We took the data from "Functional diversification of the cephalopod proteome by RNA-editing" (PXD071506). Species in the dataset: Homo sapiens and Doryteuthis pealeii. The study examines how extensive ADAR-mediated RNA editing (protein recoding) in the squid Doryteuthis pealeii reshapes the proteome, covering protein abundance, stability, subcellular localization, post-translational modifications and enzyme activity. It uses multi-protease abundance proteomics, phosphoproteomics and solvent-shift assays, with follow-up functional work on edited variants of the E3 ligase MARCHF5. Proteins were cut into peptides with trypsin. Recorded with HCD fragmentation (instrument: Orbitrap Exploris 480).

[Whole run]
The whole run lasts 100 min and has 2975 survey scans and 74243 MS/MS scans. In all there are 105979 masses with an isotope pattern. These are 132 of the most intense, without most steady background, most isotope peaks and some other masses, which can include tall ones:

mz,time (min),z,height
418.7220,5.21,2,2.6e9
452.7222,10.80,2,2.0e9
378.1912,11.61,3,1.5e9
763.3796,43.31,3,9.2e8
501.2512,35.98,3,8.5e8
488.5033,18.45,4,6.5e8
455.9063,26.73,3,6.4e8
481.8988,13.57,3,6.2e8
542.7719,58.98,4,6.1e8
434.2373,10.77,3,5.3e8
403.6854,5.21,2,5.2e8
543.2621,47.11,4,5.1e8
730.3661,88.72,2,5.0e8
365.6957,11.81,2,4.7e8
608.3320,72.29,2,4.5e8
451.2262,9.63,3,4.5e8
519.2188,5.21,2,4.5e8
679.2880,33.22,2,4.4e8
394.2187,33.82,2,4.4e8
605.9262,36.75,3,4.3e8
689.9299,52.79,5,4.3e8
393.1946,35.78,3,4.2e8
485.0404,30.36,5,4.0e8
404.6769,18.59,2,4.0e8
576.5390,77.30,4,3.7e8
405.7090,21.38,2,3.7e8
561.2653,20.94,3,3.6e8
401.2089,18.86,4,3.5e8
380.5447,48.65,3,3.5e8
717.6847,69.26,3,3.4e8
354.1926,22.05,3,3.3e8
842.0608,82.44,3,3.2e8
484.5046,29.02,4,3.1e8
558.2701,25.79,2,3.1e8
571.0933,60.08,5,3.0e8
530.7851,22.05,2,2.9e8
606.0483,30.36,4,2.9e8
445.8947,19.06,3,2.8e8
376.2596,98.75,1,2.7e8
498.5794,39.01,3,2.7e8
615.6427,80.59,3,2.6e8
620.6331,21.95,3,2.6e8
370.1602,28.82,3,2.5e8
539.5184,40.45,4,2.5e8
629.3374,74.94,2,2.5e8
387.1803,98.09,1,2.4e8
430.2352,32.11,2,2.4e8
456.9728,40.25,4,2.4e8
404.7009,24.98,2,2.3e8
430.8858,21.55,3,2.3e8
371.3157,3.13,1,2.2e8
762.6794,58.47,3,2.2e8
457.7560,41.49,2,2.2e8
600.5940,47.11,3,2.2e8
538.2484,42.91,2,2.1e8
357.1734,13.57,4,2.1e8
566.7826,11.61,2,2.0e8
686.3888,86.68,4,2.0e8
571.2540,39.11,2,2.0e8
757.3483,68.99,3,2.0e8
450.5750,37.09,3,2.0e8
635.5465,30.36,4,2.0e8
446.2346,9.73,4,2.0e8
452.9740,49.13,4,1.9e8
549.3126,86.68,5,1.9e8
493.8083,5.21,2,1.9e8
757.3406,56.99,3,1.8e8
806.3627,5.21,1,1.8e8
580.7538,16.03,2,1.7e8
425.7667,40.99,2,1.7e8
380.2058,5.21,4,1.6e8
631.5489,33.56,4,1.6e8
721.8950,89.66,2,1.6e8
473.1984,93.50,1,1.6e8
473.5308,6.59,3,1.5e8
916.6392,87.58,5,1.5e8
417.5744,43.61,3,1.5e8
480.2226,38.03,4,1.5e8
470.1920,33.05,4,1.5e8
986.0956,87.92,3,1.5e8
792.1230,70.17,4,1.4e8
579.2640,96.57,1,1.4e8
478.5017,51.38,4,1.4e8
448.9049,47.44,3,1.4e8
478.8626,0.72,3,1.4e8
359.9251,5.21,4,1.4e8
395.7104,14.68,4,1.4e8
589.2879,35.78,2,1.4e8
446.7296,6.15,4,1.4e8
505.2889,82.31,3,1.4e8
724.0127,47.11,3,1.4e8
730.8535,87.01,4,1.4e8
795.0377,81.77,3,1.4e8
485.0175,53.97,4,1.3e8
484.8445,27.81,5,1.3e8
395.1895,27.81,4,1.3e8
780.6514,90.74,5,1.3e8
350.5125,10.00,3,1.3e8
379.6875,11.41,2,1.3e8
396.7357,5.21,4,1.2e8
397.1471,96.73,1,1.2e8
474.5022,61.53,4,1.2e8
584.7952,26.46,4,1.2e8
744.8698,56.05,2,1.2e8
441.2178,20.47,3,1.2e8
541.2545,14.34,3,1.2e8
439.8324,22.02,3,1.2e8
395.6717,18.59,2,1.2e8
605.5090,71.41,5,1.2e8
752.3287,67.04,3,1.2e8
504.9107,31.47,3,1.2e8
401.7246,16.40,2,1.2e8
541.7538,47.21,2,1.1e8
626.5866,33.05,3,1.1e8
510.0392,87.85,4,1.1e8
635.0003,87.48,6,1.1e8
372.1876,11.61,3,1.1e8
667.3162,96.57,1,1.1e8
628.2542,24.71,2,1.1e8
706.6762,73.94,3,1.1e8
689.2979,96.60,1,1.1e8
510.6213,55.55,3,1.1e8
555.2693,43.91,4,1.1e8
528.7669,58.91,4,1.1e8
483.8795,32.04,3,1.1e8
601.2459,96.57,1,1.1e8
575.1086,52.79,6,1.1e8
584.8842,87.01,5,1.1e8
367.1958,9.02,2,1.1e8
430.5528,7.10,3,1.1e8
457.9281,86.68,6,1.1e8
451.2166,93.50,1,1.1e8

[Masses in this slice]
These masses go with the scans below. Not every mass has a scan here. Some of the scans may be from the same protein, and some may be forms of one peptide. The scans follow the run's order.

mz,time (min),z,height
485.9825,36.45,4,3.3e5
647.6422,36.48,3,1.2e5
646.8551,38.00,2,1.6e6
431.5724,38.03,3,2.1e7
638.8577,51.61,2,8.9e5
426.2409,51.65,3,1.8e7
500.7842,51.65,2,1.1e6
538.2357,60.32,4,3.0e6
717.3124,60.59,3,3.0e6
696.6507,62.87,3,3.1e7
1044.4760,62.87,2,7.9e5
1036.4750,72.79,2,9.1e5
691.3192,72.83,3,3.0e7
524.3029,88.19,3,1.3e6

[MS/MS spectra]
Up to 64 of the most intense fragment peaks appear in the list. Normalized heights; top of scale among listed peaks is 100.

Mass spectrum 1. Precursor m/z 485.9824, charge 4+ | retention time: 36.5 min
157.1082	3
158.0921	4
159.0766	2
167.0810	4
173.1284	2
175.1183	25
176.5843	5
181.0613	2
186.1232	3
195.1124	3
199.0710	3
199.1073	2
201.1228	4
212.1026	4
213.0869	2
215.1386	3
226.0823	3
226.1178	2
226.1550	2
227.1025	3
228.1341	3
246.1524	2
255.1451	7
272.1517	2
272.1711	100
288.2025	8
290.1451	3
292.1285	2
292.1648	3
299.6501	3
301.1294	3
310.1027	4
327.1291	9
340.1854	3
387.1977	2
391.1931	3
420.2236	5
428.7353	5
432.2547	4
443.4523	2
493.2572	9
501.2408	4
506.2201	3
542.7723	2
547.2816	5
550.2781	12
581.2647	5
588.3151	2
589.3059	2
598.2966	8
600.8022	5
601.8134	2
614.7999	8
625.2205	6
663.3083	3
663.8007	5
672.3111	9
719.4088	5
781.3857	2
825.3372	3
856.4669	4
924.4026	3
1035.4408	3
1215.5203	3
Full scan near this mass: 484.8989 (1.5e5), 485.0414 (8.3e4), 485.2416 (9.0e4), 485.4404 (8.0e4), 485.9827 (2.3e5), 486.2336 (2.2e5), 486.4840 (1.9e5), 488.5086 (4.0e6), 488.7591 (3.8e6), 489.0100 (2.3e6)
Fragment matches: 175.12 = y1 +R; 272.17 = y2 +P; 387.20 = y3 +D; 501.24 = y4 +N; 598.30 = y5 +P; 299.65 = y5(2+); 292.16 = b2 +KY; 420.22 = b3 +Q; 719.41 = b6 +VSI; 856.47 = b7 +H; 428.74 = b7(2+); 493.26 = b8(2+) +E; 550.28 = b9(2+) +N; 614.80 = b10(2+) +E; 672.31 = b11(2+) +D; 157.11 = y1-H2O; 158.09 = y1-NH3; 255.15 = y2-NH3; 581.26 = y5-NH3; 825.34 = y7-NH3; 588.32 = b5-H2O; 663.31 = b11-H2O(2+); 663.80 = b11-NH3(2+); 173.13 = int SI-CO; 201.12 = int SI; 212.10 = int PN; 213.09 = int DP; 228.13 = int QV; 292.13 = int YQ; 327.13 = int DPN
Call: KYQVSIHENEDPNDPR
Match confidence: secure, 99%

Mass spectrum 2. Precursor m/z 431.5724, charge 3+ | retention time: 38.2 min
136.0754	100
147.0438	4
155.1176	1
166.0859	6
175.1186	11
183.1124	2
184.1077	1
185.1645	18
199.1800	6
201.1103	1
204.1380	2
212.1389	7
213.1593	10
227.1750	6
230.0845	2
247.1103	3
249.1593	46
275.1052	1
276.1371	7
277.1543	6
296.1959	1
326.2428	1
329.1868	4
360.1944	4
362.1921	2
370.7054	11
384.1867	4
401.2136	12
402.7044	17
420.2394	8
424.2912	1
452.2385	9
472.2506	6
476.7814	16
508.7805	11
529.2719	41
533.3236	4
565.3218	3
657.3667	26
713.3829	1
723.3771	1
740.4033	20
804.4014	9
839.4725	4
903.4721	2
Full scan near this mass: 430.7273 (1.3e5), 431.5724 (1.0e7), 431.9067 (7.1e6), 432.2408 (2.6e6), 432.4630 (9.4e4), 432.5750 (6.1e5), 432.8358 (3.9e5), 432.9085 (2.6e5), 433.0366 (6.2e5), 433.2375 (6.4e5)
Fragment matches: 175.12 = y1 +R; 401.21 = y3 +PE; 201.11 = y3(2+); 472.25 = y4 +A; 529.27 = y5 +G; 657.37 = y6 +K; 329.19 = y6(2+); 804.40 = y7 +M[+15.9949]; 402.70 = y7(2+); 903.47 = y8 +V; 452.24 = y8(2+); 508.78 = y9(2+) +L; 565.32 = y10(2+) +I; 277.15 = b2 +YI; 384.19 = y3-NH3; 740.40 = y7-CH4SO; 370.71 = y7-CH4SO(2+); 839.47 = y8-CH4SO; 420.24 = y8-CH4SO(2+); 476.78 = y9-CH4SO(2+); 533.32 = y10-CH4SO(2+); 249.16 = a2; 185.16 = int LV-CO; 199.18 = int IL-CO; 213.16 = int LV; 227.18 = int IL; 247.11 = int VM[+15.9949]; 276.14 = int M[+15.9949]K; 326.24 = int ILV; 360.19 = int LVM[+15.9949]; 136.08 = imm(Y)
Call: YILVM[+15.9949]KGAPER
Match confidence: probable, 90%
Other candidates: YLLVM[+15.9949]KGAPER (outside chance, 5%)

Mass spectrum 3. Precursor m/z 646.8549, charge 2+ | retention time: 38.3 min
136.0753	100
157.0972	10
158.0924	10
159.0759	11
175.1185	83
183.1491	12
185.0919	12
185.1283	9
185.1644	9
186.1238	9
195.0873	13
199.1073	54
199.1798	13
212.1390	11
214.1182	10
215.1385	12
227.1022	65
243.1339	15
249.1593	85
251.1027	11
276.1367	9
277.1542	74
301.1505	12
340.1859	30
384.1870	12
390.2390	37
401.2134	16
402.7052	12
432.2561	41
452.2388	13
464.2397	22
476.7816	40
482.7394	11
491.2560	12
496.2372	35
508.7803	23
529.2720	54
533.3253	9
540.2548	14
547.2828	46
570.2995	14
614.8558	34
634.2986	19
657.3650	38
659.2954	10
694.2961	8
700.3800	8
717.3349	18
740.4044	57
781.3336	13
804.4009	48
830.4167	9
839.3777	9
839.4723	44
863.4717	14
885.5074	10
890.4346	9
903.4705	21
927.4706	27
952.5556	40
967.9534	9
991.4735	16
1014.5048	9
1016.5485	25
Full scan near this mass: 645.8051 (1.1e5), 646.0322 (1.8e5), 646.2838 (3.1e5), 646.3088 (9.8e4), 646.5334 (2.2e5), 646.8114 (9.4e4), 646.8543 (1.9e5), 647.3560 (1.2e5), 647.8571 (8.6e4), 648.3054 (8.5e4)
The same neutral mass as scan 2, in a different charge state and at about the same time. Shared peaks include scan 2's y3, y5, y6, y7, y7(2+), y8, y8(2+) and y9(2+).
Fragment matches: 175.12 = y1 +R; 401.21 = y3 +PE; 529.27 = y5 +GA; 657.37 = y6 +K; 804.40 = y7 +M[+15.9949]; 402.71 = y7(2+); 903.47 = y8 +V; 452.24 = y8(2+); 1016.55 = y9 +L; 508.78 = y9(2+); 277.15 = b2 +YI; 390.24 = b3 +L; 158.09 = y1-NH3; 384.19 = y3-NH3; 740.40 = y7-CH4SO; 839.47 = y8-CH4SO; 952.56 = y9-CH4SO; 476.78 = y9-CH4SO(2+); 249.16 = a2; 614.86 = parent-CH4SO(2+); 186.12 = int KG; 199.11 = int PE-CO; 227.10 = int PE; 276.14 = int M[+15.9949]K; 136.08 = imm(Y)
Call: YILVM[+15.9949]KGAPER
Match confidence: probable, 90%
Other candidates: YLLVM[+15.9949]KGAPER (outside chance, 5%)

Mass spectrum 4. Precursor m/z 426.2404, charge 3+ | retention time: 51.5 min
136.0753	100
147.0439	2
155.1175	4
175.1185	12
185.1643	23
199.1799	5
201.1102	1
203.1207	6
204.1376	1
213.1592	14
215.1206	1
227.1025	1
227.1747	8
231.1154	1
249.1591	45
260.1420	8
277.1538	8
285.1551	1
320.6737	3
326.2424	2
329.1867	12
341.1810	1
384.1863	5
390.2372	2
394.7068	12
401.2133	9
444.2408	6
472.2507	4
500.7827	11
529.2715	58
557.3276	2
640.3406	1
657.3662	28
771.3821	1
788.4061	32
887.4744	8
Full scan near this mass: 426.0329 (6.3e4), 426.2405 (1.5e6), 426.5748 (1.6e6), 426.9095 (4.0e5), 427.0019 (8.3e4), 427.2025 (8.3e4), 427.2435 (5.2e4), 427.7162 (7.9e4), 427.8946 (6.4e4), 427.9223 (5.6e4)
Relative to scan 3, this peptide measures about 16.00 Da lighter. Recurring here: scan 3's b2, b3, y1, y3, y5 and y6. Moved by the same mass, divided by the ion's charge: that scan's y7 to 788.41, y7(2+) to 394.71, y8 to 887.47, y8(2+) to 444.24, y9(2+) to 500.78.
Fragment matches: 175.12 = y1 +R; 401.21 = y3 +PE; 201.11 = y3(2+); 472.25 = y4 +A; 529.27 = y5 +G; 657.37 = y6 +K; 329.19 = y6(2+); 788.41 = y7 +M; 394.71 = y7(2+); 887.47 = y8 +V; 444.24 = y8(2+); 500.78 = y9(2+) +L; 557.33 = y10(2+) +I; 277.15 = b2 +YI; 390.24 = b3 +L; 384.19 = y3-NH3; 640.34 = y6-NH3; 320.67 = y6-NH3(2+); 771.38 = y7-NH3; 249.16 = a2; 185.16 = int LV-CO; 199.18 = int IL-CO; 203.12 = int VM-CO; 213.16 = int LV; 227.10 = int PE; 227.17 = int IL; 231.12 = int VM; 260.14 = int MK; 326.24 = int ILV; 136.08 = imm(Y)
Call: YILVMKGAPER
Match confidence: probable, 90%
Other candidates: YLLVMKGAPER (outside chance, 5%)

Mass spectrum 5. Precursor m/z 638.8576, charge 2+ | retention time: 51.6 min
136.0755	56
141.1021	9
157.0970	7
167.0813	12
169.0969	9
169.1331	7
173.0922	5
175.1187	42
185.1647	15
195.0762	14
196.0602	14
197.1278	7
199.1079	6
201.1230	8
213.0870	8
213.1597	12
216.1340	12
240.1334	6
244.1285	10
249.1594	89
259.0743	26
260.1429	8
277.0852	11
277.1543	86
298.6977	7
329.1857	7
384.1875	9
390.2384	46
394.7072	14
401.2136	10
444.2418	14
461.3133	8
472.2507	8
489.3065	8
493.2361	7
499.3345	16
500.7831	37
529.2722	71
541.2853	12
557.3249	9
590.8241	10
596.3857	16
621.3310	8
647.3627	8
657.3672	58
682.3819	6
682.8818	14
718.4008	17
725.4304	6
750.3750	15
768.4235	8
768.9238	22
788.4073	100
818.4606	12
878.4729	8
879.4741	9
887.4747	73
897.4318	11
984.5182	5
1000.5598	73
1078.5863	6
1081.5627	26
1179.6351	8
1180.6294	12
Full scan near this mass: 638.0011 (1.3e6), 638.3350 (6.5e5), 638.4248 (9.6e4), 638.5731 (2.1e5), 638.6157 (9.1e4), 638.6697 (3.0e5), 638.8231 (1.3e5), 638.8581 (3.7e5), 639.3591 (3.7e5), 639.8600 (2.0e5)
The same neutral mass as scan 4, at another charge and at about the same time. Shared peaks include scan 4's y6, y6(2+), y7, y7(2+), y8, y8(2+), y9(2+) and y10(2+).
Fragment matches: 175.12 = y1 +R; 401.21 = y3 +PE; 472.25 = y4 +A; 529.27 = y5 +G; 657.37 = y6 +K; 329.19 = y6(2+); 788.41 = y7 +M; 394.71 = y7(2+); 887.47 = y8 +V; 444.24 = y8(2+); 1000.56 = y9 +L; 500.78 = y9(2+); 557.32 = y10(2+) +I; 277.15 = b2 +YI; 390.24 = b3 +L; 489.31 = b4 +V; 384.19 = y3-NH3; 249.16 = a2; 461.31 = a4; 141.10 = int AP-CO; 169.10 = int AP; 185.16 = int LV-CO; 213.16 = int LV; 260.14 = int MK; 136.08 = imm(Y)
Call: YILVMKGAPER
Match confidence: probable, 90%
Other candidates: YLLVMKGAPER (outside chance, 5%)

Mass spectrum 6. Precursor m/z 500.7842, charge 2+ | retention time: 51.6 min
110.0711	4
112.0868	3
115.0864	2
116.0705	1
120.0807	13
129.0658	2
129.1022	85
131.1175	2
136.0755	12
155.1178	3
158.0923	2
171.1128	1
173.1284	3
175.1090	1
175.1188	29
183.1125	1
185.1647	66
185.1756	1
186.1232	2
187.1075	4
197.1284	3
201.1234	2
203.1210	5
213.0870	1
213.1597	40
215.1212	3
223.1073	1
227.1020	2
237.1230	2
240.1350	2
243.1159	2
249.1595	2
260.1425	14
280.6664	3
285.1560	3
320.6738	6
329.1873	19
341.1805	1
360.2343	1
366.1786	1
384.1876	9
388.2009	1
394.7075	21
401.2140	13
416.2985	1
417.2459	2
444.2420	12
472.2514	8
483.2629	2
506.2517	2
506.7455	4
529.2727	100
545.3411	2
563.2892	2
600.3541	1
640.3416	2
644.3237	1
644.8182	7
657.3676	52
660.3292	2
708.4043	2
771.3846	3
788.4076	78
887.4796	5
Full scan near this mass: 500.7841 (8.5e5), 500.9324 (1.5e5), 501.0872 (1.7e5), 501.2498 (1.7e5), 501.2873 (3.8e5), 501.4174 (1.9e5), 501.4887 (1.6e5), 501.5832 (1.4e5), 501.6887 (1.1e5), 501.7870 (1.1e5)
Relative to scan 4, this peptide measures about 276.15 Da lighter. The two peak together, so the shorter may have broken off the longer in the ion source. Recurring here: that scan's y4, y5, y6, y6(2+), y7, y7(2+), y8 and y8(2+).
Fragment matches: 175.12 = y1 +R; 401.21 = y3 +PE; 472.25 = y4 +A; 529.27 = y5 +G; 657.37 = y6 +K; 329.19 = y6(2+); 788.41 = y7 +M; 394.71 = y7(2+); 887.48 = y8 +V; 444.24 = y8(2+); 213.16 = b2 +LV; 600.35 = b6; 158.09 = y1-NH3; 384.19 = y3-NH3; 640.34 = y6-NH3; 320.67 = y6-NH3(2+); 771.38 = y7-NH3; 185.16 = a2; 129.07 = int GA; 186.12 = int KG; 227.10 = int PE; 260.14 = int MK; 388.20 = int MKGA; 112.09 = imm(R-NH3)
Call: LVMKGAPER
Match confidence: secure, 99%

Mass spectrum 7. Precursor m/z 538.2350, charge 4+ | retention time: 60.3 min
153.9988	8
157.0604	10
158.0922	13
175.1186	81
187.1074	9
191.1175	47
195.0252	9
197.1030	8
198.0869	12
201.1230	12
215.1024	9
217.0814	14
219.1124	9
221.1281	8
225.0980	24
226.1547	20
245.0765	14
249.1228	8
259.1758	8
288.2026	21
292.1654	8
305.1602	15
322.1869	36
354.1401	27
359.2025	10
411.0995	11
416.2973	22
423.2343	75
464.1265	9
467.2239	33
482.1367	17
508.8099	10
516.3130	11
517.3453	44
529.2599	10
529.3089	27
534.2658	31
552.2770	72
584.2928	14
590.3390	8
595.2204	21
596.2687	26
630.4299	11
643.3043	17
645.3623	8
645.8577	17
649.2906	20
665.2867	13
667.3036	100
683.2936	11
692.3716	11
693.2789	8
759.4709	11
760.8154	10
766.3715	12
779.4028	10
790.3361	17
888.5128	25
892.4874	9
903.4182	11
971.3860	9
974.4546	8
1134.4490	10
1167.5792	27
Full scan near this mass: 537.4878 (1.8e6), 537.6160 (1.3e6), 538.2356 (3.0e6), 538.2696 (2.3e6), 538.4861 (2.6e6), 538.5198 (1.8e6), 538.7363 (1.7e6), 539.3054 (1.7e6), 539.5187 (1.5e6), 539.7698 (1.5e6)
Fragment matches: 175.12 = y1 +R; 322.19 = y2 +F; 423.23 = y3 +T; 552.28 = y4 +E; 667.30 = y5 +D; 766.37 = y6 +V; 643.30 = y17(3+); 411.10 = b3 +C[+119.0041]ST; 482.14 = b4 +A; 595.22 = b5 +L; 158.09 = y1-NH3; 305.16 = y2-NH3; 534.27 = y4-H2O; 649.29 = y5-H2O; 464.13 = b4-H2O; 195.03 = a1; 187.11 = int DV-CO; 215.10 = int DV; 217.08 = int DE-CO; 221.13 = int TF-CO; 245.08 = int DE; 249.12 = int TF
Call: C[+119.0041]STALM[+15.9949]NGKDLDVDETFR
Match confidence: probable, 85%

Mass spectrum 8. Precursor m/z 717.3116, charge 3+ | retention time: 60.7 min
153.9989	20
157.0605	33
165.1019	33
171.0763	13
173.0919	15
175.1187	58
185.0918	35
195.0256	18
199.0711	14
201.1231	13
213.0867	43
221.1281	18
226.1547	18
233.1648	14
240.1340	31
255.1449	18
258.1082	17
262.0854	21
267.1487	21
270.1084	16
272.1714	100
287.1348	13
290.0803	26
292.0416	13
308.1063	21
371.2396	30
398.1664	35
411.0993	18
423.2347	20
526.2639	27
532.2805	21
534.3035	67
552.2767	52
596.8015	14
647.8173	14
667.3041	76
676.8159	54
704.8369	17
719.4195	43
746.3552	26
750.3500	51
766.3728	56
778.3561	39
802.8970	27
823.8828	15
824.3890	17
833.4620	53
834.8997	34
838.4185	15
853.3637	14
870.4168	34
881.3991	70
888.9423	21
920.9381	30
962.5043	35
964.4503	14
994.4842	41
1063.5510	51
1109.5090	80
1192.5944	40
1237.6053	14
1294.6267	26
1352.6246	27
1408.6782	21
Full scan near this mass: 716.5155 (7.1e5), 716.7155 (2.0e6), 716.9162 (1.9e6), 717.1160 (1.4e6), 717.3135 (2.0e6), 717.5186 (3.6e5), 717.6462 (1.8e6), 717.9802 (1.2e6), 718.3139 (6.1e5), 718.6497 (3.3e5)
Same neutral mass as scan 7, in a different charge state and at about the same time. The peaks in common include scan 7's b3, y1, y3, y4, y5 and y6.
Fragment matches: 175.12 = y1 +R; 423.23 = y3 +TF; 552.28 = y4 +E; 667.30 = y5 +D; 766.37 = y6 +V; 881.40 = y7 +D; 994.48 = y8 +L; 1109.51 = y9 +D; 1237.61 = y10 +K; 1294.63 = y11 +G; 647.82 = y11(2+); 1408.68 = y12 +N; 704.84 = y12(2+); 778.36 = y13(2+) +M[+15.9949]; 834.90 = y14(2+) +L; 870.42 = y15(2+) +A; 920.94 = y16(2+) +T; 964.45 = y17(2+) +S; 411.10 = b3 +C[+119.0041]ST; 746.36 = y13-CH4SO(2+); 802.90 = y14-CH4SO(2+); 838.42 = y15-CH4SO(2+); 888.94 = y16-CH4SO(2+); 292.04 = b2-H2O; 195.03 = a1
Call: C[+119.0041]STALM[+15.9949]NGKDLDVDETFR
Match confidence: probable, 90%

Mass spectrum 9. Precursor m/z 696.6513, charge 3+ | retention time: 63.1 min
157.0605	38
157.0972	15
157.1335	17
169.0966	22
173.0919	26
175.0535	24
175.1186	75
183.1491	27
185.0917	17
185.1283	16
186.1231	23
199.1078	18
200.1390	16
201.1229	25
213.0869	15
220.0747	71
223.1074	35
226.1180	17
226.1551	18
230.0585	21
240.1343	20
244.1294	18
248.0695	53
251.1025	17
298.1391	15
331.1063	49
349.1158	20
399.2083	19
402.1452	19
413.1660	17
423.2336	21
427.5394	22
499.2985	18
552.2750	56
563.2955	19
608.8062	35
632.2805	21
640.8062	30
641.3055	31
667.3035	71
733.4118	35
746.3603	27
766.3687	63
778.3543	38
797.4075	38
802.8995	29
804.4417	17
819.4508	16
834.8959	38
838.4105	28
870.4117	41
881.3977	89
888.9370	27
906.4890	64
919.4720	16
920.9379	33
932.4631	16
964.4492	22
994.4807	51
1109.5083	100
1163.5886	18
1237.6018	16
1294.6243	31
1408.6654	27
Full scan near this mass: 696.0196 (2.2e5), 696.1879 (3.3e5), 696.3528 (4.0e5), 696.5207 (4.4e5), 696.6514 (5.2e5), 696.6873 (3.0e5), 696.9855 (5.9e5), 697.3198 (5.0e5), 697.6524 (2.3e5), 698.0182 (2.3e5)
Relative to scan 7, the neutral mass is about 61.98 Da lighter. Recurring here: that scan's y1, y3, y4, y5 and y6. Shifted by that mass: scan 7's b3 to 349.12.
Fragment matches: 175.12 = y1 +R; 423.23 = y3 +TF; 552.28 = y4 +E; 667.30 = y5 +D; 766.37 = y6 +V; 881.40 = y7 +D; 994.48 = y8 +L; 1109.51 = y9 +D; 1237.60 = y10 +K; 1294.62 = y11 +G; 1408.67 = y12 +N; 778.35 = y13(2+) +M[+15.9949]; 834.90 = y14(2+) +L; 870.41 = y15(2+) +A; 920.94 = y16(2+) +T; 964.45 = y17(2+) +S; 248.07 = b2 +C[+57.0215]S; 349.12 = b3 +T; 746.36 = y13-CH4SO(2+); 802.90 = y14-CH4SO(2+); 838.41 = y15-CH4SO(2+); 888.94 = y16-CH4SO(2+); 230.06 = b2-H2O; 331.11 = b3-H2O; 402.15 = b4-H2O; 220.07 = a2; 157.13 = int AL-CO; 173.09 = int TA; 185.13 = int AL; 186.12 = int GK; 244.13 = int KD
Call: C[+57.0215]STALM[+15.9949]NGKDLDVDETFR
Match confidence: secure, 99%

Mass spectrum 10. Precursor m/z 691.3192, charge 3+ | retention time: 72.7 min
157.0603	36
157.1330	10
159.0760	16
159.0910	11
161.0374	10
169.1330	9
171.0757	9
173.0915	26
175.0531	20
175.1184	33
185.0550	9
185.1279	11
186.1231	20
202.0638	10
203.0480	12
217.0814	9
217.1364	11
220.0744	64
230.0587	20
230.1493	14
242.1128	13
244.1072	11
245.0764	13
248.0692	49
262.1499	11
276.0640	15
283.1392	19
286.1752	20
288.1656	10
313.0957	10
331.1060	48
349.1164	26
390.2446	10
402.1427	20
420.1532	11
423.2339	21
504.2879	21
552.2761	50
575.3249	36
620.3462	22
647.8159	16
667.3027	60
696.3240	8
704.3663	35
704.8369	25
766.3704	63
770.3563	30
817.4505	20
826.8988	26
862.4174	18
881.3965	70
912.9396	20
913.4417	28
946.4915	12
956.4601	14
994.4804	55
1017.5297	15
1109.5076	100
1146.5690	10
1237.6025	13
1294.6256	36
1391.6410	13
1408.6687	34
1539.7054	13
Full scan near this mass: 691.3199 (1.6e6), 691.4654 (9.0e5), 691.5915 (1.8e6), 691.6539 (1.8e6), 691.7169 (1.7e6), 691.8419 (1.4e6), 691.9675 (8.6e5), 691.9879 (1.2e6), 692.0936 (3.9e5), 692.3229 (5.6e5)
Relative to scan 9, this peptide measures about 16.00 Da lighter. Recurring here: scan 9's y5, y6, y7, y8, y9, y10, y11 and y12. Moved by the same mass, divided by the ion's charge: that scan's y13(2+) to 770.36, y14(2+) to 826.90, y15(2+) to 862.42, y16(2+) to 912.94, y17(2+) to 956.46.
Fragment matches: 175.12 = y1 +R; 423.23 = y3 +TF; 552.28 = y4 +E; 667.30 = y5 +D; 766.37 = y6 +V; 881.40 = y7 +D; 994.48 = y8 +L; 1109.51 = y9 +D; 1237.60 = y10 +K; 1294.63 = y11 +G; 647.82 = y11(2+); 1408.67 = y12 +N; 704.84 = y12(2+); 1539.71 = y13 +M; 770.36 = y13(2+); 826.90 = y14(2+) +L; 862.42 = y15(2+) +A; 912.94 = y16(2+) +T; 956.46 = y17(2+) +S; 248.07 = b2 +C[+57.0215]S; 349.12 = b3 +T; 420.15 = b4 +A; 1391.64 = y12-NH3; 696.32 = y12-NH3(2+); 230.06 = b2-H2O; 331.11 = b3-H2O; 402.14 = b4-H2O; 220.07 = a2; 157.13 = int AL-CO; 173.09 = int TA; 185.13 = int AL; 186.12 = int GK; 217.08 = int DE-CO; 245.08 = int DE; 286.18 = int TAL; 913.44 = y16(2+)+i
Call: C[+57.0215]STALMNGKDLDVDETFR
Match confidence: secure, 99%

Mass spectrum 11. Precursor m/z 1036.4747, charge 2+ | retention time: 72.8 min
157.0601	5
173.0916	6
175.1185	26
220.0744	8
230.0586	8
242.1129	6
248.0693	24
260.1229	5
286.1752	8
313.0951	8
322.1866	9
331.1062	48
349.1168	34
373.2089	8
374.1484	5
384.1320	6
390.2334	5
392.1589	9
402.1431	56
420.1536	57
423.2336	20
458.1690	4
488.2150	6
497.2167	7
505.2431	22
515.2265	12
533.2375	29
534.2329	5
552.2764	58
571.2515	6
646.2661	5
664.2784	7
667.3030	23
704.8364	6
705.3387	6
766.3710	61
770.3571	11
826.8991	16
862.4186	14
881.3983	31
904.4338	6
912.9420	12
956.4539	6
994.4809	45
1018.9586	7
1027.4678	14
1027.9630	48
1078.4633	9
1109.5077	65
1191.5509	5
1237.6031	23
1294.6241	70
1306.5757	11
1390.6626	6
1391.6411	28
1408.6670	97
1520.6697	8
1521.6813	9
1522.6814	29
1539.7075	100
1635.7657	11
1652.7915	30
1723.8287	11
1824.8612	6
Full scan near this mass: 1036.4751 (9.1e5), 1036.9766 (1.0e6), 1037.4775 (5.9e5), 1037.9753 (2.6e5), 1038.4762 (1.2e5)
The same neutral mass as scan 10, at another charge and at about the same time. Shared peaks include scan 10's y12, y12(2+), y13, y13(2+), y14(2+), y15(2+), y16(2+) and y17(2+).
Fragment matches: 175.12 = y1 +R; 322.19 = y2 +F; 423.23 = y3 +T; 552.28 = y4 +E; 667.30 = y5 +D; 766.37 = y6 +V; 881.40 = y7 +D; 994.48 = y8 +L; 1109.51 = y9 +D; 1237.60 = y10 +K; 1294.62 = y11 +G; 1408.67 = y12 +N; 704.84 = y12(2+); 1539.71 = y13 +M; 770.36 = y13(2+); 1652.79 = y14 +L; 826.90 = y14(2+); 1723.83 = y15 +A; 862.42 = y15(2+); 1824.86 = y16 +T; 912.94 = y16(2+); 956.45 = y17(2+) +S; 248.07 = b2 +C[+57.0215]S; 349.12 = b3 +T; 420.15 = b4 +A; 533.24 = b5 +L; 664.28 = b6 +M; 1078.46 = b10; 1191.55 = b11 +L; 1306.58 = b12 +D; 1520.67 = b14 +VD; 1390.66 = y12-H2O; 1391.64 = y12-NH3; 1522.68 = y13-NH3; 1635.77 = y14-NH3; 904.43 = y16-NH3(2+); 230.06 = b2-H2O; 331.11 = b3-H2O; 402.14 = b4-H2O; 515.23 = b5-H2O; 646.27 = b6-H2O; 220.07 = a2; 392.16 = a4; 505.24 = a5; 1027.47 = parent-H2O(2+); 1027.96 = parent-NH3(2+); 173.09 = int TA; 242.11 = int STA-H2O; 260.12 = int STA; 286.18 = int TAL; 373.21 = int STAL; 705.34 = y12(2+)+i; 1521.68 = b14+i
Call: C[+57.0215]STALMNGKDLDVDETFR
Match confidence: secure, 99%

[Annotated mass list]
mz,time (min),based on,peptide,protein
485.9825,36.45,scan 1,KYQVSIHENEDPNDPR,Sodium/potassium-transporting ATPase subunit alpha (A4LAB2)
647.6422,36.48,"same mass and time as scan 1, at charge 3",KYQVSIHENEDPNDPR,Sodium/potassium-transporting ATPase subunit alpha (A4LAB2)
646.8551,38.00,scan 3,YILVM[+15.9949]KGAPER,Sodium/potassium-transporting ATPase subunit alpha (A4LAB2)
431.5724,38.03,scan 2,YILVM[+15.9949]KGAPER,Sodium/potassium-transporting ATPase subunit alpha (A4LAB2)
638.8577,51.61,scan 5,YILVMKGAPER,Sodium/potassium-transporting ATPase subunit alpha (A4LAB2)
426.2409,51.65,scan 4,YILVMKGAPER,Sodium/potassium-transporting ATPase subunit alpha (A4LAB2)
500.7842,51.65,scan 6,LVMKGAPER,Sodium/potassium-transporting ATPase subunit alpha (A4LAB2) (or a close relative)
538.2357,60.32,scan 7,C[+119.0041]STALM[+15.9949]NGKDLDVDETFR,Sodium/potassium-transporting ATPase subunit alpha (A4LAB2)
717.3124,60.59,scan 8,C[+119.0041]STALM[+15.9949]NGKDLDVDETFR,Sodium/potassium-transporting ATPase subunit alpha (A4LAB2)
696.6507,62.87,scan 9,C[+57.0215]STALM[+15.9949]NGKDLDVDETFR,Sodium/potassium-transporting ATPase subunit alpha (A4LAB2)
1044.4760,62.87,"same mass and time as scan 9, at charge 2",C[+57.0215]STALM[+15.9949]NGKDLDVDETFR,Sodium/potassium-transporting ATPase subunit alpha (A4LAB2)
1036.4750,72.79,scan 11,C[+57.0215]STALMNGKDLDVDETFR,Sodium/potassium-transporting ATPase subunit alpha (A4LAB2)
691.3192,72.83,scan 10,C[+57.0215]STALMNGKDLDVDETFR,Sodium/potassium-transporting ATPase subunit alpha (A4LAB2)
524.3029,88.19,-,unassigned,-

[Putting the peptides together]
- Scans 1, 2, 3, 4, 5, 6, 7, 8, 9, 10 and 11: 4 peptides of Sodium/potassium-transporting ATPase subunit alpha (A4LAB2, Doryteuthis pealeii). These scans cover residues 492-518 and 523-540 of its 1028 residues. 1 of the peptides could also come from a close relative.